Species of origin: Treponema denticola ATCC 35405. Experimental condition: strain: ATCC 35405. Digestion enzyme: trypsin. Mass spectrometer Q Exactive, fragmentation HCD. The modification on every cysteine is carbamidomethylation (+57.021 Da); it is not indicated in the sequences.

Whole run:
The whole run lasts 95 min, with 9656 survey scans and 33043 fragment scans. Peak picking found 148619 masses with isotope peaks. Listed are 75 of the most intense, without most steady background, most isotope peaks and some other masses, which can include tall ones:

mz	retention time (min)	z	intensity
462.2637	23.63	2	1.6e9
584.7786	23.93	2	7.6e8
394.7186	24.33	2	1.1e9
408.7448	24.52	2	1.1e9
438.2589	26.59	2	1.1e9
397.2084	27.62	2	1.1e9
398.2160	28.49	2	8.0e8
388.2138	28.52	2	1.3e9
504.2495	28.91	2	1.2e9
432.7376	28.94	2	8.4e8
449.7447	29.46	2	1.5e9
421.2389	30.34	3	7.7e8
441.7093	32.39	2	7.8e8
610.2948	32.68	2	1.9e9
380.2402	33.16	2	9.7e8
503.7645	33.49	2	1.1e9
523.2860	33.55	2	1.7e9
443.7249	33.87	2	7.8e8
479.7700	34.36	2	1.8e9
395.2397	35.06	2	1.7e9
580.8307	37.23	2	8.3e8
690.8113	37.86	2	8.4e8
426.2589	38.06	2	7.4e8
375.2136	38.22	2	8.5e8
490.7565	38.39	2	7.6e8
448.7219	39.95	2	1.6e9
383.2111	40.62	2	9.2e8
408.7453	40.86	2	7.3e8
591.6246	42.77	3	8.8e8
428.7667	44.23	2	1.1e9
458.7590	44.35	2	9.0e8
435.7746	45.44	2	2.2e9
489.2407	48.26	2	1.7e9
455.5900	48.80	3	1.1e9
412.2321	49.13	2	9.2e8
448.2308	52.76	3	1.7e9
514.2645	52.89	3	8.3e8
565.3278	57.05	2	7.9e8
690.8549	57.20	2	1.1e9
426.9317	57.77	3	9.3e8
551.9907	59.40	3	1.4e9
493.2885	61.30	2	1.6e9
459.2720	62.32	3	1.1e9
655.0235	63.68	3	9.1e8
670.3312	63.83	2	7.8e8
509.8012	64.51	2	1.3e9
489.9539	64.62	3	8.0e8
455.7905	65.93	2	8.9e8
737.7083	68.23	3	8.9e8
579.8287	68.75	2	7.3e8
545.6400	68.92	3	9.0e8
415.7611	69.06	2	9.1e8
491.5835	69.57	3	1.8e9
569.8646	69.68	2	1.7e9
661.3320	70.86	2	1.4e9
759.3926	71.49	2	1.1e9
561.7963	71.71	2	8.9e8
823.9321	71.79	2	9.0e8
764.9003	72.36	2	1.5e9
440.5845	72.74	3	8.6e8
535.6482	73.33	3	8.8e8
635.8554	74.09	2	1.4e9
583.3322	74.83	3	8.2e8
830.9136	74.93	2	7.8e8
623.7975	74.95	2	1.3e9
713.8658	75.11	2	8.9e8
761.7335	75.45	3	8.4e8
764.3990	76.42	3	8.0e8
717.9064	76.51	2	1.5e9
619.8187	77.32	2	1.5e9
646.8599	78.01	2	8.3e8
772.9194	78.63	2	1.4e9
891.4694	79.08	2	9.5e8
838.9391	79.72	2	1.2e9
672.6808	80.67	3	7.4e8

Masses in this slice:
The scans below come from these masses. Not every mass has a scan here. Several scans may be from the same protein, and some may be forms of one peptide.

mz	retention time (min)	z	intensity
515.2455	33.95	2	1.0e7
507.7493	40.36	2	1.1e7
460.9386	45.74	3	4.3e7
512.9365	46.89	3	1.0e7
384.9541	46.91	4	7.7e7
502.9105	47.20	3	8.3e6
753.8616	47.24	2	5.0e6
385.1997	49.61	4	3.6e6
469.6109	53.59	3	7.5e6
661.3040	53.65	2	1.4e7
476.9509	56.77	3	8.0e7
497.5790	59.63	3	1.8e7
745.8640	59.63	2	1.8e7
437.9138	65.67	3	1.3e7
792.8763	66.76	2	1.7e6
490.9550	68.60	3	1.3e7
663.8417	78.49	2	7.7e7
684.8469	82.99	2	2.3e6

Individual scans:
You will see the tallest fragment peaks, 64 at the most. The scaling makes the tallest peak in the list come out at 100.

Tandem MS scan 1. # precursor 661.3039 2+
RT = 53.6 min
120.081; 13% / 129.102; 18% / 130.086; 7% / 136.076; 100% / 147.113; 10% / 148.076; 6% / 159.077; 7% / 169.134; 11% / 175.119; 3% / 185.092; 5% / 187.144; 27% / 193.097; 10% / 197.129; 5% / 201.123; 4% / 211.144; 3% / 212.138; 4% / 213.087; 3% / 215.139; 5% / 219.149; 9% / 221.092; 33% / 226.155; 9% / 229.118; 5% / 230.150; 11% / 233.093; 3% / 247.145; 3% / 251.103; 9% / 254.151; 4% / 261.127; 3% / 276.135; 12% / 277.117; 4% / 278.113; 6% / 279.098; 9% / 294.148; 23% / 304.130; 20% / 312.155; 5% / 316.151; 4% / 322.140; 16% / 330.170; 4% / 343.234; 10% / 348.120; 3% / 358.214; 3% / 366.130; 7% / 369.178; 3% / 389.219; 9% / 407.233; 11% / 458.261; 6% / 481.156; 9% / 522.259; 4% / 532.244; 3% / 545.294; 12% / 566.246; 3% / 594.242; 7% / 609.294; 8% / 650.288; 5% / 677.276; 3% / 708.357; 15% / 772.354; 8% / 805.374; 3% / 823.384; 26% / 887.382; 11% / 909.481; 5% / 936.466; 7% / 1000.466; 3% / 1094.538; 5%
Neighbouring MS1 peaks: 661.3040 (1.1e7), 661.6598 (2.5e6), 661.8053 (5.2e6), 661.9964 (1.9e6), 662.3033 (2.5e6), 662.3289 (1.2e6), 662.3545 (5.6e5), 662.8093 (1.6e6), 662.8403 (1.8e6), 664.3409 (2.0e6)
Fragment matches: 147.11 (y1), 294.15 (y2), 407.23 (y3), 522.26 (y4), 609.29 (y5), 772.35 (y6), 887.38 (y7), 1000.47 (y8), 221.09 (b2), 322.14 (b3), 129.10 (y1-H2O), 130.09 (y1-NH3), 230.15 (y2-CH4SO), 276.14 (y2-H2O), 343.23 (y3-CH4SO), 389.22 (y3-H2O), 458.26 (y4-CH4SO), 545.29 (y5-CH4SO), 708.36 (y6-CH4SO), 823.38 (y7-CH4SO), 936.47 (y8-CH4SO), 1094.54 (y10-CH4SO), 304.13 (b3-H2O), 532.24 (b5-H2O), 193.10 (a2), 159.08 (int(GT)), 187.14 (int(TI-CO)), 197.13 (int(TI-H2O)), 201.12 (int(ID-CO)), 215.14 (int(TI)), 229.12 (int(ID)), 233.09 (int(YS-H2O)), 251.10 (int(YS)), 261.13 (int(LM(+15.99))), 279.10 (int(DY)), 316.15 (int(SDL)), 348.12 (int(DYS-H2O)), 366.13 (int(DYS)), 481.16 (int(DYSD)), 136.08 (immonium Y)
Candidate: YGTIDYSDLM(+15.99)K (very high, 99%)
From: Peptidase S9 prolyl oligopeptidase catalytic domain-containing protein (TDE_0100, Q73RI8)

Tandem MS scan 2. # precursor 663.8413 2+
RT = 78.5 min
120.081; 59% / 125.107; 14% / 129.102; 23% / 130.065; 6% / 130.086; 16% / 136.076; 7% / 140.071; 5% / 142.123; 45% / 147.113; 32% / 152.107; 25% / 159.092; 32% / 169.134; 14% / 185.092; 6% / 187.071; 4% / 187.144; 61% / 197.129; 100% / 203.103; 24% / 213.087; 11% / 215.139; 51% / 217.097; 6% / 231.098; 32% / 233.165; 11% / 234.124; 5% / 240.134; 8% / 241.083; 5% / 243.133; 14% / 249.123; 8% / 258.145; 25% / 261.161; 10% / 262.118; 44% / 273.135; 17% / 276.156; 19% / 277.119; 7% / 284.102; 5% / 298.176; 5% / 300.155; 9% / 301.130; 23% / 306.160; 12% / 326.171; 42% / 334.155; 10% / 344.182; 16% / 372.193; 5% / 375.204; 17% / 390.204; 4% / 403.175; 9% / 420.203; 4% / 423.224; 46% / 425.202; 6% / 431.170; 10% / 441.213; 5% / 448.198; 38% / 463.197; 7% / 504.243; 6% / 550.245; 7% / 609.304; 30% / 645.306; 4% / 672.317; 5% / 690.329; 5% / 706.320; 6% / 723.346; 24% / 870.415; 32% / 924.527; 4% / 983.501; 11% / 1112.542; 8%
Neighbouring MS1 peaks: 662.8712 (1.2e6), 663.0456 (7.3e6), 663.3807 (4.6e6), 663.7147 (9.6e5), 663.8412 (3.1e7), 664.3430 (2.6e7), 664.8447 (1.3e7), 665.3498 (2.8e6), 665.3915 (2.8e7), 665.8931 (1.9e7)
Fragment matches: 147.11 (y1), 276.16 (y2), 423.22 (y3), 609.30 (y4), 723.35 (y5), 870.42 (y6), 983.50 (y7), 1112.54 (y8), 215.14 (b2), 344.18 (b3), 129.10 (y1-H2O), 130.09 (y1-NH3), 258.15 (y2-H2O), 706.32 (y5-NH3), 197.13 (b2-H2O), 326.17 (b3-H2O), 187.14 (a2), 203.10 (int(TE-CO)), 213.09 (int(TE-H2O)), 231.10 (int(TE)), 233.17 (int(IF-CO)), 234.12 (int(FN-CO)), 243.13 (int(EI)), 249.12 (int(FE-CO)), 261.16 (int(IF)), 262.12 (int(FN)), 273.14 (int(NW-CO)), 277.12 (int(FE)), 301.13 (int(NW)), 306.16 (int(WF-CO)), 334.16 (int(WF)), 372.19 (int(EIF-H2O)), 375.20 (int(IFN)), 390.20 (int(EIF)), 448.20 (int(FNW)), 463.20 (int(WFE)), 504.24 (int(EIFN)), 120.08 (immonium F), 159.09 (immonium W)
Candidate: LTEIFNWFEK (very high, 99%)
From: Peptidase S9 prolyl oligopeptidase catalytic domain-containing protein (TDE_0100, Q73RI8)

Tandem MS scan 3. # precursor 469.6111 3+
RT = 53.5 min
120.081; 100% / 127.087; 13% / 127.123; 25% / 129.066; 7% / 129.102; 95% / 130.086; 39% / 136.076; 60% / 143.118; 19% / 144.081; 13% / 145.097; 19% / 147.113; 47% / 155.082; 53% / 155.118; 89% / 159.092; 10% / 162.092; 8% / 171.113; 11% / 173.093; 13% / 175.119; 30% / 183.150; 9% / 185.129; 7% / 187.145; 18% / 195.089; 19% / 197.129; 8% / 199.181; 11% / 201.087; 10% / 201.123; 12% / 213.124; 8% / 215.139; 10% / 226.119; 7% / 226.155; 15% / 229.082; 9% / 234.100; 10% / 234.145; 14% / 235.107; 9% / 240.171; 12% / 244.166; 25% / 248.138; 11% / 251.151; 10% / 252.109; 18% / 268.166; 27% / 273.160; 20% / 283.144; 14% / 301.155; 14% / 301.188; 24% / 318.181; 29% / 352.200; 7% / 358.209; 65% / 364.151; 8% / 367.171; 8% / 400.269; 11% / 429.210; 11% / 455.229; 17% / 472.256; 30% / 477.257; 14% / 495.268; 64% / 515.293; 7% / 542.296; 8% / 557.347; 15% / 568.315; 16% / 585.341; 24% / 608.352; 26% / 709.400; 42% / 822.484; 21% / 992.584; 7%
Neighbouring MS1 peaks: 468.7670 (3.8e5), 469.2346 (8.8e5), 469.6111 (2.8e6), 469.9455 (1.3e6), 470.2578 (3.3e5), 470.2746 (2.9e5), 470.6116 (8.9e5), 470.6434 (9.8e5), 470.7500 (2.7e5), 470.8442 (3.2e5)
Fragment matches: 147.11 (y1), 244.17 (y2), 301.19 (y3), 358.21 (y4), 495.27 (y5), 248.14 (y5(2+)), 608.35 (y6), 709.40 (y7), 822.48 (y8), 992.58 (y10), 155.12 (b1), 318.18 (b2), 472.26 (b4), 585.34 (b5), 129.10 (y1-H2O), 130.09 (y1-NH3), 226.16 (y2-H2O), 301.16 (b2-NH3), 455.23 (b4-NH3), 568.32 (b5-NH3), 127.12 (a1), 557.35 (a5), 127.09 (int(PG-CO)), 143.12 (int(GI-CO)), 155.08 (int(PG)), 171.11 (int(GI)), 187.15 (int(LT-CO)), 195.09 (int(HG)), 197.13 (int(LT-H2O)), 215.14 (int(LT)), 251.15 (int(IH)), 252.11 (int(HGG)), 268.17 (int(PGI)), 352.20 (int(TIH)), 136.08 (immonium Y)
Candidate: (+26.02)-KYPGILTIHGGPK (high, 90%)
From: Peptidase S9 prolyl oligopeptidase catalytic domain-containing protein (TDE_0100, Q73RI8)

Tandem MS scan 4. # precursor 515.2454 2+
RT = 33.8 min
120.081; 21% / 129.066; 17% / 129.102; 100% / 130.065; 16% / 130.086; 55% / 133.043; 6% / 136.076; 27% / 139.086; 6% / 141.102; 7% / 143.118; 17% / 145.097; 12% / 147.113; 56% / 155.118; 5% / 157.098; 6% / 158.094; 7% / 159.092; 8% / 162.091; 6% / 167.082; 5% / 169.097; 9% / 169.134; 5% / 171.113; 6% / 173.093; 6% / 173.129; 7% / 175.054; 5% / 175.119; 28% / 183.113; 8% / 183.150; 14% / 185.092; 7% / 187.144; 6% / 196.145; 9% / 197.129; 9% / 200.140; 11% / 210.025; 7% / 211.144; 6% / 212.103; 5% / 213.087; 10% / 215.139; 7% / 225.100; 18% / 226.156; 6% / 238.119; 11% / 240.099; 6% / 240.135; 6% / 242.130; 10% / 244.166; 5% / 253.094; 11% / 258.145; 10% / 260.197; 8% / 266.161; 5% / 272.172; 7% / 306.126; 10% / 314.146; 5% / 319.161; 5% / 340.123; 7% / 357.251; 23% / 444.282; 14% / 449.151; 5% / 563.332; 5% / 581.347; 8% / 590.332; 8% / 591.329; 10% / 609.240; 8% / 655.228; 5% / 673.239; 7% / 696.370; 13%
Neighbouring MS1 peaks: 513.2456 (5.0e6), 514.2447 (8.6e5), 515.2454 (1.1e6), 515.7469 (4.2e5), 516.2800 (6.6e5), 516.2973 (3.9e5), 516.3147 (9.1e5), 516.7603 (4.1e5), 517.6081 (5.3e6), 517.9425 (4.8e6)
Fragment matches: 147.11 (y1), 260.20 (y2), 357.25 (y3), 444.28 (y4), 581.35 (y5), 696.37 (y6), 449.15 (b3), 673.24 (b5), 129.10 (y1-H2O), 130.09 (y1-NH3), 563.33 (y5-H2O), 609.24 (b5-CH4SO), 655.23 (b5-H2O), 306.13 (a2), 340.12 (int(DHS)), 159.09 (immonium W)
Candidate: M(+15.99)WDHSPLK (very high, 99%)
From: Peptidase S9 prolyl oligopeptidase catalytic domain-containing protein (TDE_0100, Q73RI8)

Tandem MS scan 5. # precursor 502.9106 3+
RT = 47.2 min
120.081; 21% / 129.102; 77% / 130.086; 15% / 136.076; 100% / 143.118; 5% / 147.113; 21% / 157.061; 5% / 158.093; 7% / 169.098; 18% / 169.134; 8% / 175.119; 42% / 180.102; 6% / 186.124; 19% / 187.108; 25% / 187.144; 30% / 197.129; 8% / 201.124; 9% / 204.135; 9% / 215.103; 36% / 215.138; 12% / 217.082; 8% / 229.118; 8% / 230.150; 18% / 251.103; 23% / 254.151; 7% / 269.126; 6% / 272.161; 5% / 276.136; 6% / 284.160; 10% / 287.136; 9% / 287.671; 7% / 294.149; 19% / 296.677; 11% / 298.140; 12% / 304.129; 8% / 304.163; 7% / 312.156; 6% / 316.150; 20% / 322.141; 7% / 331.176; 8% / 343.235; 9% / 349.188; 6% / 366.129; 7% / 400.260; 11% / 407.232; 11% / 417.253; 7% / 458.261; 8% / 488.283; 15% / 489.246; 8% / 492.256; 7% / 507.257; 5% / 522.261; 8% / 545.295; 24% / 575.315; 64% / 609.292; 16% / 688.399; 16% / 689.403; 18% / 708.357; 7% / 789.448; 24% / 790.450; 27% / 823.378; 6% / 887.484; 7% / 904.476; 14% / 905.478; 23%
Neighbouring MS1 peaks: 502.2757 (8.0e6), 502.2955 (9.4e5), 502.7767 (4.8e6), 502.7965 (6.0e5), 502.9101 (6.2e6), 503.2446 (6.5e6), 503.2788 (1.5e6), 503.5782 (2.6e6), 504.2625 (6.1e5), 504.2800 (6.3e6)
Against scan 1, this peptide measures about 185.12 Da heavier. The peaks in common include that scan's y1, y2, y3, y4 and y5. Moved by the same mass: that scan's b3 to 507.26 (b5 here).
Fragment matches: 147.11 (y1), 294.15 (y2), 407.23 (y3), 522.26 (y4), 609.29 (y5), 186.12 (b2), 349.19 (b3), 507.26 (b5), 129.10 (y1-H2O), 130.09 (y1-NH3), 230.15 (y2-CH4SO), 276.14 (y2-H2O), 343.24 (y3-CH4SO), 458.26 (y4-CH4SO), 545.30 (y5-CH4SO), 708.36 (y6-CH4SO), 169.10 (b2-NH3), 331.18 (b3-H2O), 489.25 (b5-H2O), 254.15 (int(GTI-H2O)), 272.16 (int(GTI)), 304.13 (int(YGT-H2O)), 322.14 (int(YGT)), 366.13 (int(DYS)), 136.08 (immonium Y)
Candidate: GKYGTIDYSDLM(+15.99)K (very high, 99%)
From: Peptidase S9 prolyl oligopeptidase catalytic domain-containing protein (TDE_0100, Q73RI8)
Probably mixed in: VDTLSAIER, 2+, precursor 502.28. Ions: 175.12 (y1), 215.10 (b2), 304.16 (y2), 316.15 (b3), 488.28 (y4), 575.32 (y5), 688.40 (y6), 789.45 (y7), 904.48 (y8)

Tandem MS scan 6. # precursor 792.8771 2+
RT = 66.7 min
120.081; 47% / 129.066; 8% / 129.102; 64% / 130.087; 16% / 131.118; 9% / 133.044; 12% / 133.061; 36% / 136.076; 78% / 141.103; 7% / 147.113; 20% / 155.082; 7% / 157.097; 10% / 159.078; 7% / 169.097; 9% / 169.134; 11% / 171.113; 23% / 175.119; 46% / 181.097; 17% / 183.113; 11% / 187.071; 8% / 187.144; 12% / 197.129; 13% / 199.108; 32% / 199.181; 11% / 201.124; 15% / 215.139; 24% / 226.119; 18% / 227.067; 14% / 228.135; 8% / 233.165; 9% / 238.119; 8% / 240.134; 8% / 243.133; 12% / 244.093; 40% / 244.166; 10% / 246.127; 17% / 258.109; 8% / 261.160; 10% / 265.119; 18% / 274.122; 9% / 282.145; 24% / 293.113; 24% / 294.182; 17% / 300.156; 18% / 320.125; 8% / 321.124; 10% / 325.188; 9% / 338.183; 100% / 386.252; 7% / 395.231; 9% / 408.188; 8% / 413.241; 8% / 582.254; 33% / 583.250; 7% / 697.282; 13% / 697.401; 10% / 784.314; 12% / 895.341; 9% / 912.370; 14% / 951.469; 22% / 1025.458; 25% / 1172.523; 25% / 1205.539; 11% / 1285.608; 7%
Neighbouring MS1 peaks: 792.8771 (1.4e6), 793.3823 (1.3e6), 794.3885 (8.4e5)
Fragment matches: 175.12 (y1), 338.18 (y2), 582.25 (y4), 697.28 (y5), 784.31 (y6), 912.37 (y7), 1025.46 (y8), 1172.52 (y9), 1285.61 (y10), 199.11 (b2), 300.16 (b3), 413.24 (b4), 895.34 (y7-NH3), 181.10 (b2-H2O), 282.15 (b3-H2O), 395.23 (b4-H2O), 171.11 (a2), 187.14 (int(TL-CO)), 197.13 (int(TL-H2O)), 215.14 (int(TL)), 233.17 (int(LF-CO)), 261.16 (int(LF)), 120.08 (immonium F), 136.08 (immonium Y)
Candidate: TPTLFIQSDEDYR (high, 90%)
From: Peptidase S9 prolyl oligopeptidase catalytic domain-containing protein (TDE_0100, Q73RI8)

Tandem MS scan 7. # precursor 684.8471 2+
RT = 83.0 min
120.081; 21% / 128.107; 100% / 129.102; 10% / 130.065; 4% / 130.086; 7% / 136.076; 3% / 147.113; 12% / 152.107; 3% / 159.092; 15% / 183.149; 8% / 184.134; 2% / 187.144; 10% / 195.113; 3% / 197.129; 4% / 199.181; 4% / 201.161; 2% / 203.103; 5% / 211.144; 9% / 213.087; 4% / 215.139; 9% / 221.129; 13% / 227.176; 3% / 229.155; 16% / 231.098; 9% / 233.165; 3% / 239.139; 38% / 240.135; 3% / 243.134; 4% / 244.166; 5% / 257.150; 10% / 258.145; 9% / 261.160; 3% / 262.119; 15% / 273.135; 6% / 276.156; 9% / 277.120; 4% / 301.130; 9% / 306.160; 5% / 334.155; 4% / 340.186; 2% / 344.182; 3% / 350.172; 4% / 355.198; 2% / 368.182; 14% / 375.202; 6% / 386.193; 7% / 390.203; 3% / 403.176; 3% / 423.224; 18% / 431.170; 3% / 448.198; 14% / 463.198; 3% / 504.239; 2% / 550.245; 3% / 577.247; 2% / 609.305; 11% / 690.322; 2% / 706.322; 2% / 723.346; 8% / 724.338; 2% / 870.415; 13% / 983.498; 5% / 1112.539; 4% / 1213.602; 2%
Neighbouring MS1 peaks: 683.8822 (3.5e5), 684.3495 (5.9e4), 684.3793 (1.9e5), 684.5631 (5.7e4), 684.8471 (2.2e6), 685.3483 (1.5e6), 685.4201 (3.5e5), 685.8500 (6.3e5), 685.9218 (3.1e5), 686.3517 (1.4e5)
Compared with scan 2, this peptide measures about 42.01 Da heavier. Shared peaks include scan 2's y1, y2, y3, y4, y5, y6, y7 and y8. Shifted by that mass: scan 2's b2 to 257.15, b3 to 386.19.
Fragment matches: 147.11 (y1), 276.16 (y2), 423.22 (y3), 609.31 (y4), 723.35 (y5), 870.42 (y6), 983.50 (y7), 1112.54 (y8), 257.15 (b2), 386.19 (b3), 129.10 (y1-H2O), 130.09 (y1-NH3), 258.15 (y2-H2O), 706.32 (y5-NH3), 239.14 (b2-H2O), 368.18 (b3-H2O), 128.11 (a1), 229.16 (a2), 203.10 (int(TE-CO)), 213.09 (int(TE-H2O)), 215.14 (int(EI-CO)), 231.10 (int(TE)), 233.17 (int(IF-CO)), 243.13 (int(EI)), 261.16 (int(IF)), 262.12 (int(FN)), 273.14 (int(NW-CO)), 277.12 (int(FE)), 301.13 (int(NW)), 306.16 (int(WF-CO)), 334.16 (int(WF)), 344.18 (int(TEI)), 375.20 (int(IFN)), 390.20 (int(EIF)), 448.20 (int(FNW)), 463.20 (int(WFE)), 120.08 (immonium F), 159.09 (immonium W)
Candidate: (+42.01)-LTEIFNWFEK (high, 90%)
From: Peptidase S9 prolyl oligopeptidase catalytic domain-containing protein (TDE_0100, Q73RI8)

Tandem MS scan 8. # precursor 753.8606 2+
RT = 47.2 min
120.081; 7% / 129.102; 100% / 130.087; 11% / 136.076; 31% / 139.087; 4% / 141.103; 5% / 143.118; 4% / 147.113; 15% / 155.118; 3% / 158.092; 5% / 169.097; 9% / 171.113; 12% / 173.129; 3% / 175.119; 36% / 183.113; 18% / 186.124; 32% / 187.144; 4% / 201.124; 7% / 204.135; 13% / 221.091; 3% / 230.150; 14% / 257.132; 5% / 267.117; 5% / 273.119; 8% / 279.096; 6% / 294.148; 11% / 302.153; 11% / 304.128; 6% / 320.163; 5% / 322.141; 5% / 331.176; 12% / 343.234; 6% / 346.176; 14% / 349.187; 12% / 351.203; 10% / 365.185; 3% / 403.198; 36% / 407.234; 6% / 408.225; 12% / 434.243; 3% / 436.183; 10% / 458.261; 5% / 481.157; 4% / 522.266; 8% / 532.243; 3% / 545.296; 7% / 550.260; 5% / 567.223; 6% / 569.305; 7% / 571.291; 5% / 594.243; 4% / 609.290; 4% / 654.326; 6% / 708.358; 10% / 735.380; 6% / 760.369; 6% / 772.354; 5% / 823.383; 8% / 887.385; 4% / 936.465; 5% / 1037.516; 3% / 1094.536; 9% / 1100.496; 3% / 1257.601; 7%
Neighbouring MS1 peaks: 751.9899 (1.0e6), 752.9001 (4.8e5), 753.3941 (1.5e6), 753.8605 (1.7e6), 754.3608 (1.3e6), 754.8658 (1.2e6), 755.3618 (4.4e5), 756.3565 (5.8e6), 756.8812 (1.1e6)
The same neutral mass as scan 5, in a different charge state and at about the same time. Shared peaks include scan 5's b2, b3, y1, y2, y3, y4 and y5.
Fragment matches: 147.11 (y1), 294.15 (y2), 407.23 (y3), 522.27 (y4), 609.29 (y5), 772.35 (y6), 887.39 (y7), 186.12 (b2), 349.19 (b3), 1100.50 (b10), 129.10 (y1-H2O), 130.09 (y1-NH3), 230.15 (y2-CH4SO), 343.23 (y3-CH4SO), 458.26 (y4-CH4SO), 545.30 (y5-CH4SO), 708.36 (y6-CH4SO), 823.38 (y7-CH4SO), 936.47 (y8-CH4SO), 1037.52 (y9-CH4SO), 1094.54 (y10-CH4SO), 1257.60 (y11-CH4SO), 169.10 (b2-NH3), 331.18 (b3-H2O), 304.13 (int(YGT-H2O)), 322.14 (int(YGT)), 481.16 (int(DYSD)), 136.08 (immonium Y)
Candidate: GKYGTIDYSDLM(+15.99)K (very high, 99%)
From: Peptidase S9 prolyl oligopeptidase catalytic domain-containing protein (TDE_0100, Q73RI8)

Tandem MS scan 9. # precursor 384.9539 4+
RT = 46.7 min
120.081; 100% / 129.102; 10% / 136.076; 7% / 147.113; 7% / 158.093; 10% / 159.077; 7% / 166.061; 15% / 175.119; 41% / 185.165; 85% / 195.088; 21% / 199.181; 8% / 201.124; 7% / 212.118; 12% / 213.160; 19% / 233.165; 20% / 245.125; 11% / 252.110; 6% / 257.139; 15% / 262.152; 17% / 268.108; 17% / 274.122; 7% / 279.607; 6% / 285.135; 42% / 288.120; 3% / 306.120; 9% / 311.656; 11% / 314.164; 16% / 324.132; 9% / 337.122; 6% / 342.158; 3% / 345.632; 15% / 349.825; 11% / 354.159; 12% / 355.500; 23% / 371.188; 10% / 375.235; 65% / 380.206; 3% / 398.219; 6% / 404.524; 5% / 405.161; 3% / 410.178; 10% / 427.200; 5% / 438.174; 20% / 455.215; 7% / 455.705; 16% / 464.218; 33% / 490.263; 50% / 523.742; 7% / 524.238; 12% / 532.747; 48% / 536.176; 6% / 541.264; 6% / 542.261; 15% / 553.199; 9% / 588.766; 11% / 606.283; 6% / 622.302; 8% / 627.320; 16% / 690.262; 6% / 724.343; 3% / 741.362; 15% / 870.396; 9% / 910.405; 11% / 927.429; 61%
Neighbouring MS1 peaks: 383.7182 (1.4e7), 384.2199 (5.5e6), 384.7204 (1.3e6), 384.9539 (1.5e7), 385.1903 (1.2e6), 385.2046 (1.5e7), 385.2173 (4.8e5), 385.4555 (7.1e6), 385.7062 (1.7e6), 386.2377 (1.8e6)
Fragment matches: 175.12 (y1), 262.15 (y2), 375.24 (y3), 490.26 (y4), 627.32 (y5), 314.16 (y5(2+)), 741.36 (y6), 371.19 (y6(2+)), 927.43 (y8), 464.22 (y8(2+)), 532.75 (y9(2+)), 355.50 (y9(3+)), 606.28 (y10(2+)), 404.52 (y10(3+)), 213.16 (b2), 158.09 (y1-NH3), 245.13 (y2-NH3), 724.34 (y6-NH3), 910.41 (y8-NH3), 455.22 (y8-H2O(2+)), 455.71 (y8-NH3(2+)), 523.74 (y9-H2O(2+)), 524.24 (y9-NH3(2+)), 185.17 (a2), 195.09 (int(HG)), 201.12 (int(LS)), 252.11 (int(NH)), 257.14 (int(FH-CO)), 285.14 (int(FH)), 306.12 (int(HGE-H2O)), 324.13 (int(HGE)), 342.16 (int(FHG)), 398.22 (int(LFH)), 438.17 (int(HGEN)), 120.08 (immonium F)
Candidate: LVLFHGENHDLSR (very high, 99%)
From: Peptidase S9 prolyl oligopeptidase catalytic domain-containing protein (TDE_0100, Q73RI8)

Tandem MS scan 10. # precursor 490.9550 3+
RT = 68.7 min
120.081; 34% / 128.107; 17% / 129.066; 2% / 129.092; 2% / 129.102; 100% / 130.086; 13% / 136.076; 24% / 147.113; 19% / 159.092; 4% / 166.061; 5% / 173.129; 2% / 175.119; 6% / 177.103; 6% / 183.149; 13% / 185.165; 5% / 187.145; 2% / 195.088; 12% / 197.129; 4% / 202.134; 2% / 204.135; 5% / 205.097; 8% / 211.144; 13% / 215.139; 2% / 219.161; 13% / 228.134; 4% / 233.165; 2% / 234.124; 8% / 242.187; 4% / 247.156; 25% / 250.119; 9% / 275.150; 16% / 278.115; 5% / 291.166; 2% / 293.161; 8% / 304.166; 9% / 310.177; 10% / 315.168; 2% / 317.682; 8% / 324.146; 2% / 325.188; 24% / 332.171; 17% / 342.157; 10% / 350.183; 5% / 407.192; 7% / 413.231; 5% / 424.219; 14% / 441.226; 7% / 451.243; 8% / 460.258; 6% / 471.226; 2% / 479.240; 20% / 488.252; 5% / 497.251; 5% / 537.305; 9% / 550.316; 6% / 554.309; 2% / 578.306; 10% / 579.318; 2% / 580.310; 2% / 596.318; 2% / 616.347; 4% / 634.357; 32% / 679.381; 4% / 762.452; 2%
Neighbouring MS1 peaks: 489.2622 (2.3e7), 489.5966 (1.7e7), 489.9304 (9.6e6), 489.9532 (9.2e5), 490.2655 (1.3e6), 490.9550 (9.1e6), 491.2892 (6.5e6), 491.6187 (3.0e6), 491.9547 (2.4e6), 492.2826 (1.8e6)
Fragment matches: 147.11 (y1), 310.18 (y2), 424.22 (y3), 537.31 (y4), 634.36 (y5), 317.68 (y5(2+)), 762.45 (y6), 293.16 (b2), 350.18 (b3), 497.25 (b4), 596.32 (b5), 129.10 (y1-H2O), 130.09 (y1-NH3), 407.19 (y3-NH3), 275.15 (b2-H2O), 332.17 (b3-H2O), 479.24 (b4-H2O), 578.31 (b5-H2O), 128.11 (a1), 177.10 (int(GF-CO)), 183.15 (int(PL-CO)), 195.09 (int(HG)), 205.10 (int(GF)), 211.14 (int(PL)), 228.13 (int(LN)), 242.19 (int(LK)), 250.12 (int(NY-CO)), 278.12 (int(NY)), 304.17 (int(GFV)), 325.19 (int(PLN)), 342.16 (int(HGF)), 441.23 (int(HGFV)), 488.25 (int(PLNY)), 120.08 (immonium F), 136.08 (immonium Y)
Candidate: (+42.01)-LHGFVLKPLNYK (high, 85%); alternatively other (very low, 15%)
From: Peptidase S9 prolyl oligopeptidase catalytic domain-containing protein (TDE_0100, Q73RI8)

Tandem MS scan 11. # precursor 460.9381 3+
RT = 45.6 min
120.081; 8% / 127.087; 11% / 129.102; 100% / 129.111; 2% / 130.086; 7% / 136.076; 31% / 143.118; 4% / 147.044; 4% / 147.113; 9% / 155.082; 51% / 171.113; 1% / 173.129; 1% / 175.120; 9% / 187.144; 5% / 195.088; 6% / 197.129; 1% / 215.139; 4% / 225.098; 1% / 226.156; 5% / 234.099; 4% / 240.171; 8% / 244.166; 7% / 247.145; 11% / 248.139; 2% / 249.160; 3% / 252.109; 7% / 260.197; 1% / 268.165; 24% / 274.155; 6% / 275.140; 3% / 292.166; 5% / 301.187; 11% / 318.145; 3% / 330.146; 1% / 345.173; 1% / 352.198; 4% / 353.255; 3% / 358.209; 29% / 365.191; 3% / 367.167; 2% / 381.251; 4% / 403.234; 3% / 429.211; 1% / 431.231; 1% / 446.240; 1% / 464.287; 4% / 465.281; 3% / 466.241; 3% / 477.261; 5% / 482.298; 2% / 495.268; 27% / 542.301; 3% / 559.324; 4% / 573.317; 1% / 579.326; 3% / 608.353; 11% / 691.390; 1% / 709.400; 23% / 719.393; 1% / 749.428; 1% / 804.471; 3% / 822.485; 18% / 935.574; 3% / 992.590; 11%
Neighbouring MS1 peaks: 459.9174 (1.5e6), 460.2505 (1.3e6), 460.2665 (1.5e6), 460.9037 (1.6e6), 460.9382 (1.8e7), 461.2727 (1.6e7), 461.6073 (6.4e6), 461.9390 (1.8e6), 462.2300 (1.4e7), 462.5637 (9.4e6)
Compared with scan 3, this peptide measures about 26.02 Da lighter. Recurring here: scan 3's y3, y4, y5, y5(2+), y6, y7, y8 and y10. Shifted by that mass: scan 3's b2 to 292.17, b4 to 446.24, b5 to 559.32.
Fragment matches: 147.11 (y1), 244.17 (y2), 301.19 (y3), 358.21 (y4), 495.27 (y5), 248.14 (y5(2+)), 608.35 (y6), 709.40 (y7), 822.49 (y8), 935.57 (y9), 992.59 (y10), 292.17 (b2), 446.24 (b4), 559.32 (b5), 129.10 (y1-H2O), 130.09 (y1-NH3), 226.16 (y2-H2O), 691.39 (y7-H2O), 804.47 (y8-H2O), 403.23 (y8-NH3(2+)), 274.16 (b2-H2O), 275.14 (b2-NH3), 429.21 (b4-NH3), 542.30 (b5-NH3), 127.09 (int(PG-CO)), 143.12 (int(GI-CO)), 155.08 (int(PG)), 171.11 (int(GI)), 187.14 (int(LT-CO)), 195.09 (int(HG)), 197.13 (int(LT-H2O)), 215.14 (int(LT)), 252.11 (int(HGG)), 268.17 (int(PGI)), 318.15 (int(YPG)), 352.20 (int(TIH)), 365.19 (int(IHGG)), 381.25 (int(PGIL)), 431.23 (int(YPGI)), 465.28 (int(LTIH)), 482.30 (int(PGILT)), 136.08 (immonium Y)
Candidate: KYPGILTIHGGPK (very high, 99%)
From: Peptidase S9 prolyl oligopeptidase catalytic domain-containing protein (TDE_0100, Q73RI8)

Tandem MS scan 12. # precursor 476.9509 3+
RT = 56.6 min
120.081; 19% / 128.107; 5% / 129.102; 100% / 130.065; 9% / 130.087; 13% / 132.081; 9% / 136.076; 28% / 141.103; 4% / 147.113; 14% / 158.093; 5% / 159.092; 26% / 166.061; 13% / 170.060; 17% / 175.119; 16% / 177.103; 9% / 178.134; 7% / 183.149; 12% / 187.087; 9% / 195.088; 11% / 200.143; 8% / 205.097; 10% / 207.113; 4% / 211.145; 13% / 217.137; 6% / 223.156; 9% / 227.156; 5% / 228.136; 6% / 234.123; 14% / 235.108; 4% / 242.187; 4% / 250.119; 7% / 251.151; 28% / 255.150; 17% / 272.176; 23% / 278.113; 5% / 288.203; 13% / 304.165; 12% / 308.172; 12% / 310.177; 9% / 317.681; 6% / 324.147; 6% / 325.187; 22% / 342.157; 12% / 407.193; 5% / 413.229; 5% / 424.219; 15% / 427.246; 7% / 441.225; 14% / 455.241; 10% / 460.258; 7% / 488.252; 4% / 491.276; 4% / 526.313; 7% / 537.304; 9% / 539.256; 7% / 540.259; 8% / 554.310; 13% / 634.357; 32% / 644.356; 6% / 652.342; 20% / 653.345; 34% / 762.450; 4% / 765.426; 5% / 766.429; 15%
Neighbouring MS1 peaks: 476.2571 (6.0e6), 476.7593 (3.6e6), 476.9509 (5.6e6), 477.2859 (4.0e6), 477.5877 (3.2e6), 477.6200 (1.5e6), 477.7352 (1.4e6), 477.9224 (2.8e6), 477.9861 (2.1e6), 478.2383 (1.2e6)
Against scan 10, this peptide measures about 42.01 Da lighter. Shared peaks include that scan's y1, y2, y3, y4, y5, y5(2+) and y6. Moved by the same mass: scan 10's b2 to 251.15, b3 to 308.17, b4 to 455.24, b5 to 554.31.
Fragment matches: 147.11 (y1), 310.18 (y2), 424.22 (y3), 537.30 (y4), 634.36 (y5), 317.68 (y5(2+)), 762.45 (y6), 251.15 (b2), 308.17 (b3), 455.24 (b4), 554.31 (b5), 129.10 (y1-H2O), 130.09 (y1-NH3), 407.19 (y3-NH3), 223.16 (a2), 427.25 (a4), 526.31 (a5), 304.17 (int(GFV)), 325.19 (int(PLN)), 342.16 (int(HGF)), 441.23 (int(HGFV)), 488.25 (int(PLNY)), 120.08 (immonium F), 136.08 (immonium Y)
Candidate: LHGFVLKPLNYK (very high, 99%)
From: Peptidase S9 prolyl oligopeptidase catalytic domain-containing protein (TDE_0100, Q73RI8)

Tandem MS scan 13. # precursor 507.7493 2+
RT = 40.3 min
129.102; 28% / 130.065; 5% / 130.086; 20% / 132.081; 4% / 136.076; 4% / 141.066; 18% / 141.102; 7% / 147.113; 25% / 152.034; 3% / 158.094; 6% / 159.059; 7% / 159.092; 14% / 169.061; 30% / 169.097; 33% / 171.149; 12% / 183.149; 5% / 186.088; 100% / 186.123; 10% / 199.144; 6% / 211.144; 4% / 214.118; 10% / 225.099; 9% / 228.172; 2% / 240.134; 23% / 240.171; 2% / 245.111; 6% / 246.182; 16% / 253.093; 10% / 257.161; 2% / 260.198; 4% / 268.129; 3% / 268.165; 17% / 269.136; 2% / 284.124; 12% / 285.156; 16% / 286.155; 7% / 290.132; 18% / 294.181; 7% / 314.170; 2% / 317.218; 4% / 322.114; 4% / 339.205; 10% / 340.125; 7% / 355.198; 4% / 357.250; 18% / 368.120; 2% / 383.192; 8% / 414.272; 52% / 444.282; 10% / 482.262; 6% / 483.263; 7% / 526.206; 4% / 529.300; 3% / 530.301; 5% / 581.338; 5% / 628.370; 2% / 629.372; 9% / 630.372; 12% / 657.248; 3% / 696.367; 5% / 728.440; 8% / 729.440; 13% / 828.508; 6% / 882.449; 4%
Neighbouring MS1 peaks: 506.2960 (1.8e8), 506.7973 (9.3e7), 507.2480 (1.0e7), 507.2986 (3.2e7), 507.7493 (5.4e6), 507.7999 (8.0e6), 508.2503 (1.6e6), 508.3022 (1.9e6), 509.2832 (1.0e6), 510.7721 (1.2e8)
Fragment matches: 147.11 (y1), 260.20 (y2), 357.25 (y3), 444.28 (y4), 581.34 (y5), 696.37 (y6), 882.45 (y7), 657.25 (b5), 129.10 (y1-H2O), 130.09 (y1-NH3), 290.13 (a2), 159.09 (immonium W)
Candidate: MWDHSPLK with an M+1 precursor (very high, 99%)
From: Peptidase S9 prolyl oligopeptidase catalytic domain-containing protein (TDE_0100, Q73RI8)

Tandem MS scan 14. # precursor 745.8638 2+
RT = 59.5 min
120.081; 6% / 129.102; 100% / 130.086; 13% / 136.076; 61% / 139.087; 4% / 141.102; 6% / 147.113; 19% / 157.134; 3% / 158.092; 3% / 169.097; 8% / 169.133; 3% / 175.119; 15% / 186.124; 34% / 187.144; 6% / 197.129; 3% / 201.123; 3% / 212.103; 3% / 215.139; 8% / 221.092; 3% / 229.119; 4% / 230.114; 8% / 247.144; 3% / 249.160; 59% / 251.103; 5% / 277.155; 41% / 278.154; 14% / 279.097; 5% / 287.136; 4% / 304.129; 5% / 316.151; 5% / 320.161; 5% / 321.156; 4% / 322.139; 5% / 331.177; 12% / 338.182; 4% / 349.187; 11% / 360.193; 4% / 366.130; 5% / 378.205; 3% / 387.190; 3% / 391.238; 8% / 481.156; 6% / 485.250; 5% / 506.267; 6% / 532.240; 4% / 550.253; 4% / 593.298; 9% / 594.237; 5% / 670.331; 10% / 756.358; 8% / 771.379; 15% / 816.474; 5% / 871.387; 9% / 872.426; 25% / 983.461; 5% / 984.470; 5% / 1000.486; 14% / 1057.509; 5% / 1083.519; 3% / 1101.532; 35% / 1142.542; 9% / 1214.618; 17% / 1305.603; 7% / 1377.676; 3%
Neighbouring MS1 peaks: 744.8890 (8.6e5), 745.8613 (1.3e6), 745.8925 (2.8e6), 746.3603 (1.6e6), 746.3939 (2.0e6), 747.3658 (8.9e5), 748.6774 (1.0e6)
Compared with scan 8, the neutral mass is about 15.99 Da lighter. The peaks in common include scan 8's b2, b3 and y1. Shifted by that mass: scan 8's y2 to 278.15, y3 to 391.24, y4 to 506.27, y5 to 593.30, y6 to 756.36.
Fragment matches: 147.11 (y1), 278.15 (y2), 391.24 (y3), 506.27 (y4), 593.30 (y5), 756.36 (y6), 871.39 (y7), 984.47 (y8), 1142.54 (y10), 1305.60 (y11), 186.12 (b2), 349.19 (b3), 129.10 (y1-H2O), 130.09 (y1-NH3), 169.10 (b2-NH3), 331.18 (b3-H2O), 304.13 (int(YGT-H2O)), 316.15 (int(SDL)), 322.14 (int(YGT)), 366.13 (int(DYS)), 387.19 (int(GTID)), 481.16 (int(DYSD)), 136.08 (immonium Y)
Candidate: GKYGTIDYSDLMK (very high, 99%)
From: Peptidase S9 prolyl oligopeptidase catalytic domain-containing protein (TDE_0100, Q73RI8)
Probably mixed in: IYITQTTGQFYR, 2+, precursor 745.89. Ions: 175.12 (y1), 277.16 (b2), 338.18 (y2), 485.25 (y3), 670.33 (y5), 771.38 (y6), 872.43 (y7), 1000.49 (y8), 1101.53 (y9), 1214.62 (y10), 1377.68 (y11)

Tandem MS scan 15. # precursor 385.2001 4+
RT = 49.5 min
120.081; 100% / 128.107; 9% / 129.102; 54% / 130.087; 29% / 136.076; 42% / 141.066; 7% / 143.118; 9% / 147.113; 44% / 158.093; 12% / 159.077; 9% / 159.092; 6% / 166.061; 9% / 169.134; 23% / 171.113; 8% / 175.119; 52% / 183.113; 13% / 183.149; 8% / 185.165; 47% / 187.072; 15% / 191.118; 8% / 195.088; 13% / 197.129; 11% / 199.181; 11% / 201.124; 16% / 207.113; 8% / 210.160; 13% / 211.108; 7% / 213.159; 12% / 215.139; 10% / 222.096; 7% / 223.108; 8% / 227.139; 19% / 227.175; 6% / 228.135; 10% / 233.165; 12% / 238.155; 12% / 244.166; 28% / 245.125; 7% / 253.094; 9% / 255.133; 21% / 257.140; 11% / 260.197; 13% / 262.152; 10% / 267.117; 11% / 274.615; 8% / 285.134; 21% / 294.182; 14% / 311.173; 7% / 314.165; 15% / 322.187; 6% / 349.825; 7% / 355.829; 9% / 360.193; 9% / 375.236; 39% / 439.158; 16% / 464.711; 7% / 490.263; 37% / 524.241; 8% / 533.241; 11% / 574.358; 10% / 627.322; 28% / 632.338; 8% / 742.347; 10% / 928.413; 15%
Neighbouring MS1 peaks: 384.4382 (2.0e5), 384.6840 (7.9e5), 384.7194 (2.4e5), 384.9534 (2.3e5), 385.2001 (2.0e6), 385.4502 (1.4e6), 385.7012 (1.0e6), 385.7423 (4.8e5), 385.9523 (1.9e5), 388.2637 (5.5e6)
Relative to scan 9, this peptide measures about 0.98 Da heavier. Recurring here: that scan's b2, y1, y2, y3, y4, y5 and y5(2+). Moved by the same mass, divided by the ion's charge: scan 9's y6 to 742.35, y8 to 928.41, y8(2+) to 464.71, y9(2+) to 533.24, y9(3+) to 355.83.
Fragment matches: 175.12 (y1), 262.15 (y2), 375.24 (y3), 490.26 (y4), 627.32 (y5), 314.17 (y5(2+)), 742.35 (y6), 928.41 (y8), 464.71 (y8(2+)), 533.24 (y9(2+)), 355.83 (y9(3+)), 213.16 (b2), 158.09 (y1-NH3), 245.13 (y2-NH3), 185.17 (a2), 439.16 (int(HGEN(+0.98))), 120.08 (immonium F)
Candidate: LVLFHGEN(+0.98)HDLSR (very high, 98%)
From: Peptidase S9 prolyl oligopeptidase catalytic domain-containing protein (TDE_0100, Q73RI8)

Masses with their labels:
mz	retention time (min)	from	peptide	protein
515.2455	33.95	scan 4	M(+15.99)WDHSPLK	Peptidase S9 prolyl oligopeptidase catalytic domain-containing protein (Q73RI8)
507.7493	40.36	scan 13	MWDHSPLK with an M+1 precursor	Peptidase S9 prolyl oligopeptidase catalytic domain-containing protein (Q73RI8)
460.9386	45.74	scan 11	KYPGILTIHGGPK	Peptidase S9 prolyl oligopeptidase catalytic domain-containing protein (Q73RI8)
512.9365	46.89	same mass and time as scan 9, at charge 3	LVLFHGENHDLSR	Peptidase S9 prolyl oligopeptidase catalytic domain-containing protein (Q73RI8)
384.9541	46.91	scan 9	LVLFHGENHDLSR	Peptidase S9 prolyl oligopeptidase catalytic domain-containing protein (Q73RI8)
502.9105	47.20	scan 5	GKYGTIDYSDLM(+15.99)K	Peptidase S9 prolyl oligopeptidase catalytic domain-containing protein (Q73RI8)
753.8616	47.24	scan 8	GKYGTIDYSDLM(+15.99)K	Peptidase S9 prolyl oligopeptidase catalytic domain-containing protein (Q73RI8)
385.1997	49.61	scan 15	LVLFHGEN(+0.98)HDLSR	Peptidase S9 prolyl oligopeptidase catalytic domain-containing protein (Q73RI8)
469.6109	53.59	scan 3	(+26.02)-KYPGILTIHGGPK	Peptidase S9 prolyl oligopeptidase catalytic domain-containing protein (Q73RI8)
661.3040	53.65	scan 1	YGTIDYSDLM(+15.99)K	Peptidase S9 prolyl oligopeptidase catalytic domain-containing protein (Q73RI8)
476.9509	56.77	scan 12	LHGFVLKPLNYK	Peptidase S9 prolyl oligopeptidase catalytic domain-containing protein (Q73RI8)
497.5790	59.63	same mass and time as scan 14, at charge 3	GKYGTIDYSDLMK	Peptidase S9 prolyl oligopeptidase catalytic domain-containing protein (Q73RI8)
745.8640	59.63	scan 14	GKYGTIDYSDLMK	Peptidase S9 prolyl oligopeptidase catalytic domain-containing protein (Q73RI8)
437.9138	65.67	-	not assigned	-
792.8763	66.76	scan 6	TPTLFIQSDEDYR	Peptidase S9 prolyl oligopeptidase catalytic domain-containing protein (Q73RI8)
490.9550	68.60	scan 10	(+42.01)-LHGFVLKPLNYK	Peptidase S9 prolyl oligopeptidase catalytic domain-containing protein (Q73RI8)
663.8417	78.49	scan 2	LTEIFNWFEK	Peptidase S9 prolyl oligopeptidase catalytic domain-containing protein (Q73RI8)
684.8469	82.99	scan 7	(+42.01)-LTEIFNWFEK	Peptidase S9 prolyl oligopeptidase catalytic domain-containing protein (Q73RI8)

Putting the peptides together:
- Scans 1, 2, 3, 4, 5, 6, 7, 8, 9, 10, 11, 12, 13, 14 and 15: 8 peptides of Peptidase S9 prolyl oligopeptidase catalytic domain-containing protein (TDE_0100, Q73RI8). These scans cover residues 411-422, 426-438, 479-491, 572-579, 586-598, 620-632 and 643-652 of its 656 residues.